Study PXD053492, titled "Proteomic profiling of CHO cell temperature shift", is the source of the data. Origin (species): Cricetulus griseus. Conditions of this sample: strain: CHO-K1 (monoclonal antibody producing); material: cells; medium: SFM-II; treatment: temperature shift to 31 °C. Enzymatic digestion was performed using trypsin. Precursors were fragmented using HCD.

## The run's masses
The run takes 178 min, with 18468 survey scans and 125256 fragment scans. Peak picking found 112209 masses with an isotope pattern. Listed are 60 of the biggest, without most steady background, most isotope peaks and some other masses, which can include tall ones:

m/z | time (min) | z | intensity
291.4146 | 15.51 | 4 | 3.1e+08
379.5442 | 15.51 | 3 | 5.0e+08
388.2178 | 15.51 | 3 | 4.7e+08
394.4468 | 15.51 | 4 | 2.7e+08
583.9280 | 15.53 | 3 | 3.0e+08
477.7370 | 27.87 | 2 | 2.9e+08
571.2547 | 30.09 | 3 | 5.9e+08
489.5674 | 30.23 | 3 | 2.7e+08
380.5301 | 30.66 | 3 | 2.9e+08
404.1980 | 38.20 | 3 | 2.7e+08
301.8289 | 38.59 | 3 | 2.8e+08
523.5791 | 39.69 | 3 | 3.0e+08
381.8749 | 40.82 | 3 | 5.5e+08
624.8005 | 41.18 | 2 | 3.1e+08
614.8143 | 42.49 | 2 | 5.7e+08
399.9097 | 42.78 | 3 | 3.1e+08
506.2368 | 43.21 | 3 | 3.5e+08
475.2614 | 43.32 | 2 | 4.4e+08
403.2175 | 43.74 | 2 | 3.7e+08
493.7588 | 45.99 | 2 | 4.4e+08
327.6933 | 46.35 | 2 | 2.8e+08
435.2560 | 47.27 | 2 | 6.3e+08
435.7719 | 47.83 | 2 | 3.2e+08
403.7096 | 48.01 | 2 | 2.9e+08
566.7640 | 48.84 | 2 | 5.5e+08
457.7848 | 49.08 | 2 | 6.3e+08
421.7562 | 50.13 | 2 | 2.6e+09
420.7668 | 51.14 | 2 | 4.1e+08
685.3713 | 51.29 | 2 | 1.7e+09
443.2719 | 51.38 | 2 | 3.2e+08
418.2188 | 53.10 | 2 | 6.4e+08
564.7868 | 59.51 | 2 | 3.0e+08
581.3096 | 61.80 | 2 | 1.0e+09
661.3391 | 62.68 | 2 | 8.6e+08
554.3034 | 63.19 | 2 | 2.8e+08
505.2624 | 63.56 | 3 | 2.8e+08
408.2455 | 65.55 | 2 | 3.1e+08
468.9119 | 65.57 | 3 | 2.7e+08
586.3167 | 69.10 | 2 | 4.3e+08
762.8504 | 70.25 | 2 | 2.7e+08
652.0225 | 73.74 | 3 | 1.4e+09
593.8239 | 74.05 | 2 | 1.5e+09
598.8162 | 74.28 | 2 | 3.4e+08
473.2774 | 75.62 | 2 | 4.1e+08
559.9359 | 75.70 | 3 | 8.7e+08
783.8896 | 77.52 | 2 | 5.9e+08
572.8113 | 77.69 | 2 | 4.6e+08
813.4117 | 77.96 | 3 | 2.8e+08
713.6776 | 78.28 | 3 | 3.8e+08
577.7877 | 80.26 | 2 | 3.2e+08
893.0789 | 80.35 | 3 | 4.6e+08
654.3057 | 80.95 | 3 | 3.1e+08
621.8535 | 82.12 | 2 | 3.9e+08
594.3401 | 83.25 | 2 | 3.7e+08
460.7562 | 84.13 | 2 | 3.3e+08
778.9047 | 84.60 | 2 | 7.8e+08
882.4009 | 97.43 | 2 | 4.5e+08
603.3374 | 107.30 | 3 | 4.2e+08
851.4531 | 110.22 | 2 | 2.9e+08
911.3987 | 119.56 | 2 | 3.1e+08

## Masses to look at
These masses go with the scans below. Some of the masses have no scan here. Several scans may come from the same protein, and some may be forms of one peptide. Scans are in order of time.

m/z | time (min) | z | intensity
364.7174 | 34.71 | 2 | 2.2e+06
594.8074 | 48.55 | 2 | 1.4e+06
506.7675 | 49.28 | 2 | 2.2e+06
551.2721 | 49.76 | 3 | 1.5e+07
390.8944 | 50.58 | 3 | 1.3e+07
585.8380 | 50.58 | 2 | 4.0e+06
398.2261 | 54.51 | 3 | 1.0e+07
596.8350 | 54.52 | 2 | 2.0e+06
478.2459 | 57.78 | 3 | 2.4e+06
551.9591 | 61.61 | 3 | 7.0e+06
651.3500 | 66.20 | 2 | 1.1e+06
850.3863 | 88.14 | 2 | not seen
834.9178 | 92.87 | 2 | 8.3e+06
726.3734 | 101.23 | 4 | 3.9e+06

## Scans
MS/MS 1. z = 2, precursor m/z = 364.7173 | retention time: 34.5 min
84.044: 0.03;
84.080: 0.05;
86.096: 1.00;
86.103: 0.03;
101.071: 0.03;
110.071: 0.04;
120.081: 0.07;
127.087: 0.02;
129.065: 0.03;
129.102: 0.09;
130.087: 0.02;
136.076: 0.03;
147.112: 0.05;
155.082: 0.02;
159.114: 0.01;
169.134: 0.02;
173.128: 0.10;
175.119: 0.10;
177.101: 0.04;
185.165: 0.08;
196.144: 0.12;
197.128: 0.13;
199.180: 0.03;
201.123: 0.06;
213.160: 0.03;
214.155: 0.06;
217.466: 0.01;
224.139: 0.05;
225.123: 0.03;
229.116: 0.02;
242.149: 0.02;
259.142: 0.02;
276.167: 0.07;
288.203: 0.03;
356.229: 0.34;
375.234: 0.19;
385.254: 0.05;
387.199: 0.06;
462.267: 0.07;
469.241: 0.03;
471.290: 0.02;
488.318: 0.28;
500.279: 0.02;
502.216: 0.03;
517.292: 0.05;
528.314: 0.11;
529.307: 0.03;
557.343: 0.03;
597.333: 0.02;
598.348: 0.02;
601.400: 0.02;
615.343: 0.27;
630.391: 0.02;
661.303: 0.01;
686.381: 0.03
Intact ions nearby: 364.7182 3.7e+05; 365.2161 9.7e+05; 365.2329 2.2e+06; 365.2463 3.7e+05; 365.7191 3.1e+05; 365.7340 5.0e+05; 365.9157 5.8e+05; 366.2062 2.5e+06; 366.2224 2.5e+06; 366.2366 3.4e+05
Fragment matches:
84.080: immonium K-NH3
86.096: immonium L/I
129.102: y1-H2O
130.087: y1-NH3
147.112: y1
173.128: a2
201.123: b2
356.229: y3-H2O
469.241: b5
471.290: y4
528.314: y5
597.333: y6-H2O
615.343: y6
Best match: LSGPNLK [almost certain]
From: Neuroblast differentiation-associated protein AHNAK isoform X20 (Ahnak, A0A9J7GVT0)
Probably mixed in: AGILVTR, 2+, precursor 365.23. Ions: b2 129.065, y1 175.119, b3 242.149, y2 276.167, y3 375.234, y4 488.318, y5 601.400

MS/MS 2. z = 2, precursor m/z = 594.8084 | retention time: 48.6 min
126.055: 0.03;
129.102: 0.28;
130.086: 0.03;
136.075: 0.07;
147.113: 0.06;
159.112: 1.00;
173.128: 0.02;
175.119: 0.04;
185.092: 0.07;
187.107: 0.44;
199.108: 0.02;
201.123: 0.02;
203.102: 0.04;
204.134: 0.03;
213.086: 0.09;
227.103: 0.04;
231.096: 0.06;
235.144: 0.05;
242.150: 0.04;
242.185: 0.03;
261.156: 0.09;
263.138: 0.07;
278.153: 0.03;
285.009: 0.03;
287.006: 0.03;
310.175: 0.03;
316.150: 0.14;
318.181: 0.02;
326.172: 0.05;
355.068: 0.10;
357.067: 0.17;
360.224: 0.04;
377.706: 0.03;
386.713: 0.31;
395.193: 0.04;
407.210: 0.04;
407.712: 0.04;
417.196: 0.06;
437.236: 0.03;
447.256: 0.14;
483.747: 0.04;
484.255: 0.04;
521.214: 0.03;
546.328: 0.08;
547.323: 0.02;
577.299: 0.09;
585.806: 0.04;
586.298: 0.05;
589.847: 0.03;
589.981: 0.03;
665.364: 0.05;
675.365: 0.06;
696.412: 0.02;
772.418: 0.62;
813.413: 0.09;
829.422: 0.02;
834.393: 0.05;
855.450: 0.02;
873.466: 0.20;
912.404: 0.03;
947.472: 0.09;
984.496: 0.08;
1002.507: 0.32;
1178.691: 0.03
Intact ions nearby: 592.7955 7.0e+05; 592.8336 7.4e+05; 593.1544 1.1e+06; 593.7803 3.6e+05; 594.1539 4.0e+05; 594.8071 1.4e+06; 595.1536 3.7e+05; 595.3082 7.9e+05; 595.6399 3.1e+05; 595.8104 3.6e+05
Fragment matches:
129.102: y1-H2O
130.086: y1-NH3
147.113: y1
159.112: a2
187.107: b2
199.108: TP internal
203.102: ET-CO internal
204.134: y2
213.086: ET-H2O internal
227.103: PE internal
231.096: ET internal
261.156: y3
316.150: b3
326.172: PEV internal
360.224: y4
377.706: y8-H2O++
386.713: y8++
417.196: b4
437.236: y9++
447.256: y5
546.328: y6
585.806: precursor-H2O++
586.298: precursor-NH3++
675.365: y7
772.418: y8
855.450: y9-H2O
873.466: y9
984.496: y10-H2O
1002.507: y10
Best match: SVETPEVSVGGK [almost certain]
From: Neuroblast differentiation-associated protein AHNAK isoform X20 (Ahnak, A0A9J7GVT0)

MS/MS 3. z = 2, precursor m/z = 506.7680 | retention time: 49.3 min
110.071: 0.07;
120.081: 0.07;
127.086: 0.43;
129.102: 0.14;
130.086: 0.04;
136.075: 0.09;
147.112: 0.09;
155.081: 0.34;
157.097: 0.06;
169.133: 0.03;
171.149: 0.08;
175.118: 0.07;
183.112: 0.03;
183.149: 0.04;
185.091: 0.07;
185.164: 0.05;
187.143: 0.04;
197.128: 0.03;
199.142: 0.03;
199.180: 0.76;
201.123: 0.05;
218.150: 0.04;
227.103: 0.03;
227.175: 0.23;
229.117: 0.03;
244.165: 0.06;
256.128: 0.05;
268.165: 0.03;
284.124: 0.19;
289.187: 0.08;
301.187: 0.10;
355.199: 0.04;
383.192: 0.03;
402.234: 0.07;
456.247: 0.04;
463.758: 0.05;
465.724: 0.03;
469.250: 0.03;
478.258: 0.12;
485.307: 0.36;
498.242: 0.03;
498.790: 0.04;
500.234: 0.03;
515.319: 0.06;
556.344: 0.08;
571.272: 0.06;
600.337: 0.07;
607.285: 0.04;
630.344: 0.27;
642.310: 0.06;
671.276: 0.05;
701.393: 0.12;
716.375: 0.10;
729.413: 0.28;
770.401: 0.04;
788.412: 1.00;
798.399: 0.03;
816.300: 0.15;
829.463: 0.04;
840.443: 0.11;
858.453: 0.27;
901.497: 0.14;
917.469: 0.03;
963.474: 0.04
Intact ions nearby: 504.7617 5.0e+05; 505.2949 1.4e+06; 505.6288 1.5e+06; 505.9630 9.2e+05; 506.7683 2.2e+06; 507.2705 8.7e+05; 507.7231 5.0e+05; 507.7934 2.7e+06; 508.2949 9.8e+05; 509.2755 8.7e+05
Fragment matches:
127.086: a2
129.102: y1-H2O
130.086: y1-NH3
147.112: y1
155.081: b2
244.165: y2
256.128: a3
284.124: b3
301.187: y3
355.199: a4
383.192: b4
402.234: y4
469.250: y9-H2O++
478.258: y9++
515.319: y5
630.344: y6
729.413: y7
840.443: y8-H2O
858.453: y8
Best match: GPEVDITGPK [highly likely]
From: Neuroblast differentiation-associated protein AHNAK isoform X20 (Ahnak, A0A9J7GVT0)

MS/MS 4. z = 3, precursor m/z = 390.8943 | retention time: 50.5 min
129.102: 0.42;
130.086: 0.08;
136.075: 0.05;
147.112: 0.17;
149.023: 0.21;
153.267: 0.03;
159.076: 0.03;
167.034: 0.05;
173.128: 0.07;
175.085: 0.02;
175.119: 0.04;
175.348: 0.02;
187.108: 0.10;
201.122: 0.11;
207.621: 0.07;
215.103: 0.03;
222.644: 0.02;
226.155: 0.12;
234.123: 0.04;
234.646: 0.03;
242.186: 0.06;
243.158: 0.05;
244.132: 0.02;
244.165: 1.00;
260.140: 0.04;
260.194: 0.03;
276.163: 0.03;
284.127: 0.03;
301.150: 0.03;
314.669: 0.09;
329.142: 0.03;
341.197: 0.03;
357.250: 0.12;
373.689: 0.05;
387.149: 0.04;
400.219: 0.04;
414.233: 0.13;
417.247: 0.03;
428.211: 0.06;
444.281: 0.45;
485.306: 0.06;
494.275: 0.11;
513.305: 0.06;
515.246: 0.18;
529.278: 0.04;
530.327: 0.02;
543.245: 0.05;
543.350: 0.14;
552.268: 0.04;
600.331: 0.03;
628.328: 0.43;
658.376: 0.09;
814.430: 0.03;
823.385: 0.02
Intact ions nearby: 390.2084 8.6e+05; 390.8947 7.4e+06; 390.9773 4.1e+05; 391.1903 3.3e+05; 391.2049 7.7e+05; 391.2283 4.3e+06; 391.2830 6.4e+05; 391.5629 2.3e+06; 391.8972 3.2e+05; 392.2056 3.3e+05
Fragment matches:
129.102: y1-H2O
130.086: y1-NH3
147.112: y1
173.128: SL-CO internal
187.108: VS internal
201.122: SL internal
207.621: b4++
215.103: DV internal
222.644: y4++
226.155: y2-H2O
242.186: b2
244.165: y2
301.150: KGD internal
314.669: b6++
357.250: y3
387.149: GDVD internal
400.219: KGDV internal
414.233: b4
444.281: y4
485.306: a5
513.305: b5
543.350: y5
600.331: a6
628.328: b6
658.376: y6
814.430: b8
Best match: IKGDVDVSLPK [almost certain]
From: Neuroblast differentiation-associated protein AHNAK isoform X20 (Ahnak, A0A9J7GVT0)

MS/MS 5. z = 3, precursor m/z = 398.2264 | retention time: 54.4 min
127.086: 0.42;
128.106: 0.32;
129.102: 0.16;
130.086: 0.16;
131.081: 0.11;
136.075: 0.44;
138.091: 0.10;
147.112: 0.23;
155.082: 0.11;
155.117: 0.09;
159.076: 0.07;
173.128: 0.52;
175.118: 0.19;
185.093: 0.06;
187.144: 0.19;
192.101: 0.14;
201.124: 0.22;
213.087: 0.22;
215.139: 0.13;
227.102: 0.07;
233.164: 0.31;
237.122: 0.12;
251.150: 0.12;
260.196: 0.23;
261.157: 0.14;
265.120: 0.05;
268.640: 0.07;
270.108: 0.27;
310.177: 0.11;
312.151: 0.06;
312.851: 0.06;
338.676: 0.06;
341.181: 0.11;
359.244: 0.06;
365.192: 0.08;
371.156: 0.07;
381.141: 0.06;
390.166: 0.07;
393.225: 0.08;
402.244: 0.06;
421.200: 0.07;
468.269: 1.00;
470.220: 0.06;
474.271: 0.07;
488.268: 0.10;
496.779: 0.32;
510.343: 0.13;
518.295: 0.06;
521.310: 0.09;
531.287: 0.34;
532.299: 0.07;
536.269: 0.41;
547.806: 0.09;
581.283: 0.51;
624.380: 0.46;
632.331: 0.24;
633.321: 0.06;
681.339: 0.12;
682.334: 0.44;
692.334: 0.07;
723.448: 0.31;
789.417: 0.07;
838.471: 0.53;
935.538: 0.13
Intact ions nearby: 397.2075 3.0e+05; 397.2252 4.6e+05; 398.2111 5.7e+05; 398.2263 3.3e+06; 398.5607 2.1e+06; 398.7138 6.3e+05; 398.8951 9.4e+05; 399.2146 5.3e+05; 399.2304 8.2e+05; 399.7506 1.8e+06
Fragment matches:
129.102: y1-H2O
130.086: y1-NH3
147.112: y1
173.128: a2
201.124: b2
260.196: y2
270.108: GPD internal
365.192: NLH internal
371.156: TGPD internal
468.269: y8++
470.220: b5
488.268: y9-NH3++
496.779: y9++
510.343: y4
624.380: y5
723.448: y6
838.471: y7
935.538: y8
Best match: VTGPDVNLHLK [almost certain]
From: Neuroblast differentiation-associated protein AHNAK isoform X20 (Ahnak, A0A9J7GVT0)

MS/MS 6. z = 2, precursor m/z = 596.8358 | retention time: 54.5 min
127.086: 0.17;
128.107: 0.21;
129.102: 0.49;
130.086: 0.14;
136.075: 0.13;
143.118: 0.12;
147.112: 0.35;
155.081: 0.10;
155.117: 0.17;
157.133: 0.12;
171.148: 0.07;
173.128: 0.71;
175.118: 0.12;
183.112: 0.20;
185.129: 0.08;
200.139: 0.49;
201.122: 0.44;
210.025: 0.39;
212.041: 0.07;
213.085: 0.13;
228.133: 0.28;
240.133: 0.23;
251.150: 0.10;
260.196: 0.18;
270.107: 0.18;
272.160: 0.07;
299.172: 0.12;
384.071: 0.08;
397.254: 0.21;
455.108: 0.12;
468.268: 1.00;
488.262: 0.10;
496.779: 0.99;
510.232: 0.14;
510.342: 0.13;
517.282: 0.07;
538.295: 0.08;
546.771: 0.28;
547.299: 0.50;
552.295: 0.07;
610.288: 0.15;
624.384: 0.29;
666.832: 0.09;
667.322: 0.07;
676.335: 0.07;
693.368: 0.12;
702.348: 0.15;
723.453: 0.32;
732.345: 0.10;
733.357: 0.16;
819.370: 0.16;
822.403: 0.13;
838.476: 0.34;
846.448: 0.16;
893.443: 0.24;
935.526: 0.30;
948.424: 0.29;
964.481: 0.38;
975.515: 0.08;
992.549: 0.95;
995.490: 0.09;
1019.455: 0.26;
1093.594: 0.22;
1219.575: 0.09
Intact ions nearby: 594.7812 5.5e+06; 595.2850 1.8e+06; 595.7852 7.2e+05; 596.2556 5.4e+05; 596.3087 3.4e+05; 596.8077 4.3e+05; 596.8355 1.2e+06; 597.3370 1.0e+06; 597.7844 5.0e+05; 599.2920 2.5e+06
Same neutral mass as scan 5, in a different charge state and at about the same time. Shared peaks include that scan's y2, y4, y5, y6, y7, y8, y8++ and y9++.
Fragment matches:
127.086: GP-CO internal
129.102: y1-H2O
130.086: y1-NH3
147.112: y1
155.081: GP internal
173.128: a2
183.112: b2-H2O
200.139: NL-CO internal
201.122: b2
213.085: PD internal
228.133: NL internal
240.133: b3-H2O
251.150: LH internal
260.196: y2
270.107: GPD internal
397.254: y3
468.268: y8++
488.262: y9-NH3++
496.779: y9++
510.342: y4
538.295: y10-H2O++
547.299: y10++
624.384: y5
676.335: PDVNLH internal
723.453: y6
838.476: y7
935.526: y8
975.515: y9-NH3
992.549: y9
1093.594: y10
Best match: VTGPDVNLHLK [almost certain]
From: Neuroblast differentiation-associated protein AHNAK isoform X20 (Ahnak, A0A9J7GVT0)

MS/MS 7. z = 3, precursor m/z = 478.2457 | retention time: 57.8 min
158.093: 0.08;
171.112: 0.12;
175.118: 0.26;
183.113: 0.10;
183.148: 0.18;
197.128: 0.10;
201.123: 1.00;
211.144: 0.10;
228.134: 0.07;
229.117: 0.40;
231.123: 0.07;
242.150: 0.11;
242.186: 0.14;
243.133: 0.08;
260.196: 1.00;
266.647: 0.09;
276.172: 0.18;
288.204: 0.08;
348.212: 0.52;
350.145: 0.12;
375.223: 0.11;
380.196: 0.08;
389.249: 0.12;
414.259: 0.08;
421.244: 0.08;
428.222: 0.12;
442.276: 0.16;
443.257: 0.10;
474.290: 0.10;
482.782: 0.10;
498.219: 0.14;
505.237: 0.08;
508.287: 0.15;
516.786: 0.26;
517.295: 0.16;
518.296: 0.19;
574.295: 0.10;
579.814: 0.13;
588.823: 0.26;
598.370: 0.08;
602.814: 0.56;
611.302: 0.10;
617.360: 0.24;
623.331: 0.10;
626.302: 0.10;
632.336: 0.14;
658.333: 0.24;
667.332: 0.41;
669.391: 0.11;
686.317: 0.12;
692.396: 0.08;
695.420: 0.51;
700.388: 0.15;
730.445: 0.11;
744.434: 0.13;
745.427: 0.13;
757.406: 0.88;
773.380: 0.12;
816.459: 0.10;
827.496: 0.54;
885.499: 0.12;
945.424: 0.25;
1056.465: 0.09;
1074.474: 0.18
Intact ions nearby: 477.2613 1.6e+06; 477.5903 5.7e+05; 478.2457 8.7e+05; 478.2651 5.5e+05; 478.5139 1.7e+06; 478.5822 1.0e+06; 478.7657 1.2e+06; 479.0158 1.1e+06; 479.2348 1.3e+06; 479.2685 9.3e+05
Fragment matches:
201.123: a2
229.117: b2
242.186: y2-H2O
260.196: y2
276.172: FK internal
375.223: y3
443.257: y8++
474.290: y4
516.786: y9++
574.295: y10++
602.814: y11++
658.333: y12-H2O++
667.332: y12++
700.388: y6
757.406: y7
885.499: y8
Best match: VEGDFKGPEVDIK [almost certain]
From: Neuroblast differentiation-associated protein AHNAK isoform X20 (Ahnak, A0A9J7GVT0)
Probably mixed in: KHLEINPDHPIVETLR, 4+, precursor 478.52. Ions: y1 175.118, y2 288.204, y3 389.249, b4 508.287, y5 617.360, y6 730.445, y7 827.496

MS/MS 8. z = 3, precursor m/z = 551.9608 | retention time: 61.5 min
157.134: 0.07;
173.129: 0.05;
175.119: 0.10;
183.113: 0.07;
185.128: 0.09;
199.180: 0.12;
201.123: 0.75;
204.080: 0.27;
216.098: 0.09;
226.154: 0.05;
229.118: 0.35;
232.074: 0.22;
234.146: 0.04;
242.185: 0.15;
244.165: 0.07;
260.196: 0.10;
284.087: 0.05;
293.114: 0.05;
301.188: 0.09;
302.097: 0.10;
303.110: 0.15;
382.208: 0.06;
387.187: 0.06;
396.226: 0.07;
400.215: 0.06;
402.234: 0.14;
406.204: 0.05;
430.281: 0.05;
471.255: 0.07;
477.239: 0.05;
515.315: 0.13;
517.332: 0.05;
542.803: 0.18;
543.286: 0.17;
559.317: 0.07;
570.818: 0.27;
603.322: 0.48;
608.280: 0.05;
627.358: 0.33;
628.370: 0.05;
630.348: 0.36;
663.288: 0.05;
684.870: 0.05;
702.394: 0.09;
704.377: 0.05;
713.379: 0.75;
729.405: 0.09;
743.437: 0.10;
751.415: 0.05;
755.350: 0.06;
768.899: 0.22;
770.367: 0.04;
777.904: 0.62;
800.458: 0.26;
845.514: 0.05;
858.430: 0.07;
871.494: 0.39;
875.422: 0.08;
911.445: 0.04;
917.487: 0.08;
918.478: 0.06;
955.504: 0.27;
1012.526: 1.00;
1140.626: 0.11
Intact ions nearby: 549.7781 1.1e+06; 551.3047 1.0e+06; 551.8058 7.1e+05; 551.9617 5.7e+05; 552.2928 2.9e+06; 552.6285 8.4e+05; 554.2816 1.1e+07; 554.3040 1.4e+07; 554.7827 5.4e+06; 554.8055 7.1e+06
Compared with scan 3, the neutral mass is about 641.34 Da heavier. The peaks in common include scan 3's y2, y3, y4, y5, y6 and y7.
Fragment matches:
201.123: a2
226.154: y2-H2O
229.118: b2
242.185: LK internal
244.165: y2
284.087: EGD-H2O internal
301.188: y3
302.097: EGD internal
387.187: DITG internal
402.234: y4
515.315: y5
570.818: y11++
627.358: y12++
630.348: y6
684.870: y13++
704.377: y14-H2O++
713.379: y14++
729.405: y7
768.899: y15-H2O++
777.904: y15++
955.504: y9
1012.526: y10
1140.626: y11
Best match: VEGDLKGPEVDITGPK [almost certain]
From: Neuroblast differentiation-associated protein AHNAK isoform X20 (Ahnak, A0A9J7GVT0)
Probably mixed in: C[Carbamidomethyl]AAGLAELAAR, 2+, precursor 551.78. Ions: y1 175.119, b2 232.074, b3 303.110, y5 559.317, y7 743.437, y8 800.458, y9 871.494

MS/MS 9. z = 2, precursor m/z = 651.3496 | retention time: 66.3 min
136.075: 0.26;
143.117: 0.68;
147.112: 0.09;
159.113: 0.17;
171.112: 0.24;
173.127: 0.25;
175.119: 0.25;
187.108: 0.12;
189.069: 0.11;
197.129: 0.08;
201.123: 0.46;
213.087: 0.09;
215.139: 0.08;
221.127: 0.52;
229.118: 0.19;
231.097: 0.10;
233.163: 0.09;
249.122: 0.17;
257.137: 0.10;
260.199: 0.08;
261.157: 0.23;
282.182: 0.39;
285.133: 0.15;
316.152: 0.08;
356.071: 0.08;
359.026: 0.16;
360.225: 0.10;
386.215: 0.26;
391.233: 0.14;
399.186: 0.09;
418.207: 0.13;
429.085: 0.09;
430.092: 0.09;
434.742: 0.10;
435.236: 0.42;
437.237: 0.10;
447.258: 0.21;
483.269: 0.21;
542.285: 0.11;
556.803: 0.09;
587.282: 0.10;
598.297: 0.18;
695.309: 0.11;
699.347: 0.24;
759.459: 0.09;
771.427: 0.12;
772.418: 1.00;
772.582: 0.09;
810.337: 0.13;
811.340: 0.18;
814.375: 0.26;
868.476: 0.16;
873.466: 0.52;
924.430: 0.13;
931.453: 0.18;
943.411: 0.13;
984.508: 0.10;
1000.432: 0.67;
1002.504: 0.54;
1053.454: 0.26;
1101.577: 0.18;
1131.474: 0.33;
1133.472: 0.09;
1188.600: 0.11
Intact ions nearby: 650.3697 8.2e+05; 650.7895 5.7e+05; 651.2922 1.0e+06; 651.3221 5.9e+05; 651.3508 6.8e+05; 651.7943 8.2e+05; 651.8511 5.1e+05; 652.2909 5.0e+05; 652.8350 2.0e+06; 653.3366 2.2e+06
Relative to scan 2, this peptide measures about 113.08 Da heavier. Recurring here: scan 2's y1, y3, y4, y5, y8, y9, y9++ and y10.
Fragment matches:
147.112: y1
173.127: a2
187.108: y2-NH3
201.123: b2
261.157: y3
282.182: b3-H2O
316.152: SVE internal
360.225: y4
437.237: y9++
447.258: y5
542.285: y11-H2O++
772.418: y8
873.466: y9
984.508: y10-H2O
1002.504: y10
1101.577: y11
1188.600: y12
Best match: LSVETPEVSVGGK [almost certain]
From: Neuroblast differentiation-associated protein AHNAK isoform X20 (Ahnak, A0A9J7GVT0)

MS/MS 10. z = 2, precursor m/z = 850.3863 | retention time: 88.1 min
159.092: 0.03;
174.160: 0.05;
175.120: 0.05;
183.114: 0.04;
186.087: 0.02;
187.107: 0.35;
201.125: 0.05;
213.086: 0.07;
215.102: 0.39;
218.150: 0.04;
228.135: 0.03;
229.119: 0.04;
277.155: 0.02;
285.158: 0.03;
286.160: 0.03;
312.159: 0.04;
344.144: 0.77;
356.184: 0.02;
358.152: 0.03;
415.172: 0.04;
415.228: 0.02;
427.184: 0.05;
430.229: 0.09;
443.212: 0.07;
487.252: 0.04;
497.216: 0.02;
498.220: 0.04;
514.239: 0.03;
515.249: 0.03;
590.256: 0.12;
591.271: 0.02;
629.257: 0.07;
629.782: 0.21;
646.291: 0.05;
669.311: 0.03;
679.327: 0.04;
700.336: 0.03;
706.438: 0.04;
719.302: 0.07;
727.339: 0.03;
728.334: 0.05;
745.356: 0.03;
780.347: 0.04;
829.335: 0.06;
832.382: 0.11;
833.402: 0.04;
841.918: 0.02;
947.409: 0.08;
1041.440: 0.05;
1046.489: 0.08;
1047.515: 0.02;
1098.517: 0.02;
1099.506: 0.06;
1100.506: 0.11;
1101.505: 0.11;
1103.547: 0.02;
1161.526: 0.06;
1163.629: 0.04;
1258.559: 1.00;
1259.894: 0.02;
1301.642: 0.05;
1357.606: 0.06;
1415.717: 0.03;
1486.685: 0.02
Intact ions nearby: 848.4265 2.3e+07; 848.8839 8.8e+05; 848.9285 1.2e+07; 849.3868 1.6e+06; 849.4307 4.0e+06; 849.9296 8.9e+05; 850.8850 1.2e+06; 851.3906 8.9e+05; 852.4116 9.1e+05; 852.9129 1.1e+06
Fragment matches:
201.125: y2-NH3
218.150: y2
427.184: PDVD internal
430.229: y4
443.212: DVDL internal
590.256: y5
629.782: y11++
669.311: PDVDLE internal
679.327: y12++
719.302: y6
832.382: y7
947.409: y8
1046.489: y9
1161.526: y10
1258.559: y11
1357.606: y12
1486.685: y13
Best match: NVEVPDVDLEC[Carbamidomethyl]PDAK [highly likely]
From: Neuroblast differentiation-associated protein AHNAK isoform X20 (Ahnak, A0A9J7GVT0)

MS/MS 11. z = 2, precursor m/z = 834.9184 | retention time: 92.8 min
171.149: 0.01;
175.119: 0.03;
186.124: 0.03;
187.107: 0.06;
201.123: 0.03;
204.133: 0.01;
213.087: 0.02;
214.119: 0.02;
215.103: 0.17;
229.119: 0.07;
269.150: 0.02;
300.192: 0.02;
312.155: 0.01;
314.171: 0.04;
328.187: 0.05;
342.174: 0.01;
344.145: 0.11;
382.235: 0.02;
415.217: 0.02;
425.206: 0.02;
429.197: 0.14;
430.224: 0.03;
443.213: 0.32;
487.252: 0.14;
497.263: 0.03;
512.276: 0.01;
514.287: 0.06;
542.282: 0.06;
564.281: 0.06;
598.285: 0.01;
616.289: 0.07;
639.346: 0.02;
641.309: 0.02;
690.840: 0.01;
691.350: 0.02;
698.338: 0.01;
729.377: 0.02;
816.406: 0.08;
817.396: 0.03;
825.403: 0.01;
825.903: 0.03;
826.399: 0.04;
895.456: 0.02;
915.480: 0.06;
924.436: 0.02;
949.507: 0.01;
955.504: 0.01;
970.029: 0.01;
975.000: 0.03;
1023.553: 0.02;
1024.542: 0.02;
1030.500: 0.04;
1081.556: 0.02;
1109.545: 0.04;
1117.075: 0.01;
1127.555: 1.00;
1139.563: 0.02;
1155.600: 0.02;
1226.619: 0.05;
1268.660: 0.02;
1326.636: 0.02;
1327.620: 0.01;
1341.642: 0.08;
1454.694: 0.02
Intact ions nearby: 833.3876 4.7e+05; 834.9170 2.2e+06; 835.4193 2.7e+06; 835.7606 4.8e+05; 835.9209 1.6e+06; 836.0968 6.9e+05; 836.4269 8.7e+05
Fragment matches:
186.124: y2-H2O
187.107: a2
201.123: SI internal
204.133: y2
213.087: PD internal
215.103: b2
229.119: DI internal
300.192: a3
312.155: DVP internal
328.187: b3
344.145: DID internal
415.217: a4
425.206: b4-H2O
430.224: y4
443.213: b4
487.252: y5
514.287: a5
542.282: b5
564.281: y11++
598.285: y6-H2O
616.289: y6
639.346: b6
641.309: PDVSIE internal
729.377: y7
816.406: y8
825.903: precursor-H2O++
826.399: precursor-NH3++
915.480: y9
1030.500: y10
1109.545: y11-H2O
1127.555: y11
1226.619: y12
1341.642: y13
Best match: VDIDVPDVSIEGPEGK [almost certain]
From: Neuroblast differentiation-associated protein AHNAK isoform X20 (Ahnak, A0A9J7GVT0)

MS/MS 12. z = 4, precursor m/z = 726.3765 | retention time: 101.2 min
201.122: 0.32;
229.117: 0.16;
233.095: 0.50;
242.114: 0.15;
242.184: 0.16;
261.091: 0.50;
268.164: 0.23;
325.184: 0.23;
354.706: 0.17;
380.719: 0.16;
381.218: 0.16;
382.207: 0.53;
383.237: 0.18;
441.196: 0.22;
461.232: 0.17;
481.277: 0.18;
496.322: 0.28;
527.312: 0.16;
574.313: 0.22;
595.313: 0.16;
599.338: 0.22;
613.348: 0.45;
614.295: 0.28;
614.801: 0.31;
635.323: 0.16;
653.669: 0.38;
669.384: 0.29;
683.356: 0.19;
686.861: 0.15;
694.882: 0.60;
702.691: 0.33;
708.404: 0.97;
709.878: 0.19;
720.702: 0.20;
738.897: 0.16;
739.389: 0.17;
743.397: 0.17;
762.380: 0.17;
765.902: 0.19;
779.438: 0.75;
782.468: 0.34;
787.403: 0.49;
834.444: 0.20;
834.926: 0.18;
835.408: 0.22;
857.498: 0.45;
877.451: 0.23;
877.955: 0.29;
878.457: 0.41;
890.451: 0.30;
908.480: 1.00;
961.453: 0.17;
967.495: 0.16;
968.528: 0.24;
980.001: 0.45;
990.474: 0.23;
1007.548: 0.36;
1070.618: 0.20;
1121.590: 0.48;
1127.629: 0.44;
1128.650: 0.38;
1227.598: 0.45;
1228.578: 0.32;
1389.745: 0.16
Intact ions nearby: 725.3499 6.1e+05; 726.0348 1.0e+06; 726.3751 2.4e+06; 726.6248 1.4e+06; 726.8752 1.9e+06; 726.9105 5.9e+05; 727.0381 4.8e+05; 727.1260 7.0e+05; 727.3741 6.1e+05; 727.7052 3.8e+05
Fragment matches:
233.095: a2
242.114: SPG internal
261.091: b2
268.164: PGI internal
354.706: y6++
381.218: y7-H2O++
383.237: y3
441.196: PDLD internal
481.277: PGINV internal
496.322: y4
614.295: b11++
614.801: b11++ 13C
694.882: y13++
708.404: y6
779.438: y7
787.403: b7
908.480: y8
1007.548: y9
1121.590: y10
1227.598: b11
Best match: MEGEIKVPDLDISSPGINVEAPDIHVK [highly likely]
From: Neuroblast differentiation-associated protein AHNAK isoform X20 (Ahnak, A0A9J7GVT0)
Probably mixed in: NPLGNVGLLIGEAGK, 2+, precursor 726.41. Ions: b3 325.184, b4 382.207, y5 461.232, y11 1070.618

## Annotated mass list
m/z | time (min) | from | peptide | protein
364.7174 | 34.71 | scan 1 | LSGPNLK | Ahnak
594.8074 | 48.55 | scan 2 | SVETPEVSVGGK | Ahnak
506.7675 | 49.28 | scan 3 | GPEVDITGPK | Ahnak
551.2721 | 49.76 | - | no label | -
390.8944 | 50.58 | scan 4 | IKGDVDVSLPK | Ahnak
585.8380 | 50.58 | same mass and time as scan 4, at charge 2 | IKGDVDVSLPK | Ahnak
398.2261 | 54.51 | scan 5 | VTGPDVNLHLK | Ahnak
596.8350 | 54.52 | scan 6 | VTGPDVNLHLK | Ahnak
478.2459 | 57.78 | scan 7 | VEGDFKGPEVDIK | Ahnak
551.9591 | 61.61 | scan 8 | VEGDLKGPEVDITGPK | Ahnak
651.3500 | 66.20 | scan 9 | LSVETPEVSVGGK | Ahnak
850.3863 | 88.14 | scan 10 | NVEVPDVDLEC[Carbamidomethyl]PDAK | Ahnak
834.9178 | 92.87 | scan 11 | VDIDVPDVSIEGPEGK | Ahnak
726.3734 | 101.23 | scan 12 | MEGEIKVPDLDISSPGINVEAPDIHVK | Ahnak

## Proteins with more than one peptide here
- Scans 1, 2, 3, 4, 5, 6, 7, 8, 9, 10, 11 and 12: 11 peptides of Neuroblast differentiation-associated protein AHNAK isoform X20 (Ahnak, A0A9J7GVT0). These scans cover residues 2014-2028, 2520-2562, 3963-3975, 4578-4584, 4595-4605, 4685-4697 and 4793-4819 of its 5551 residues.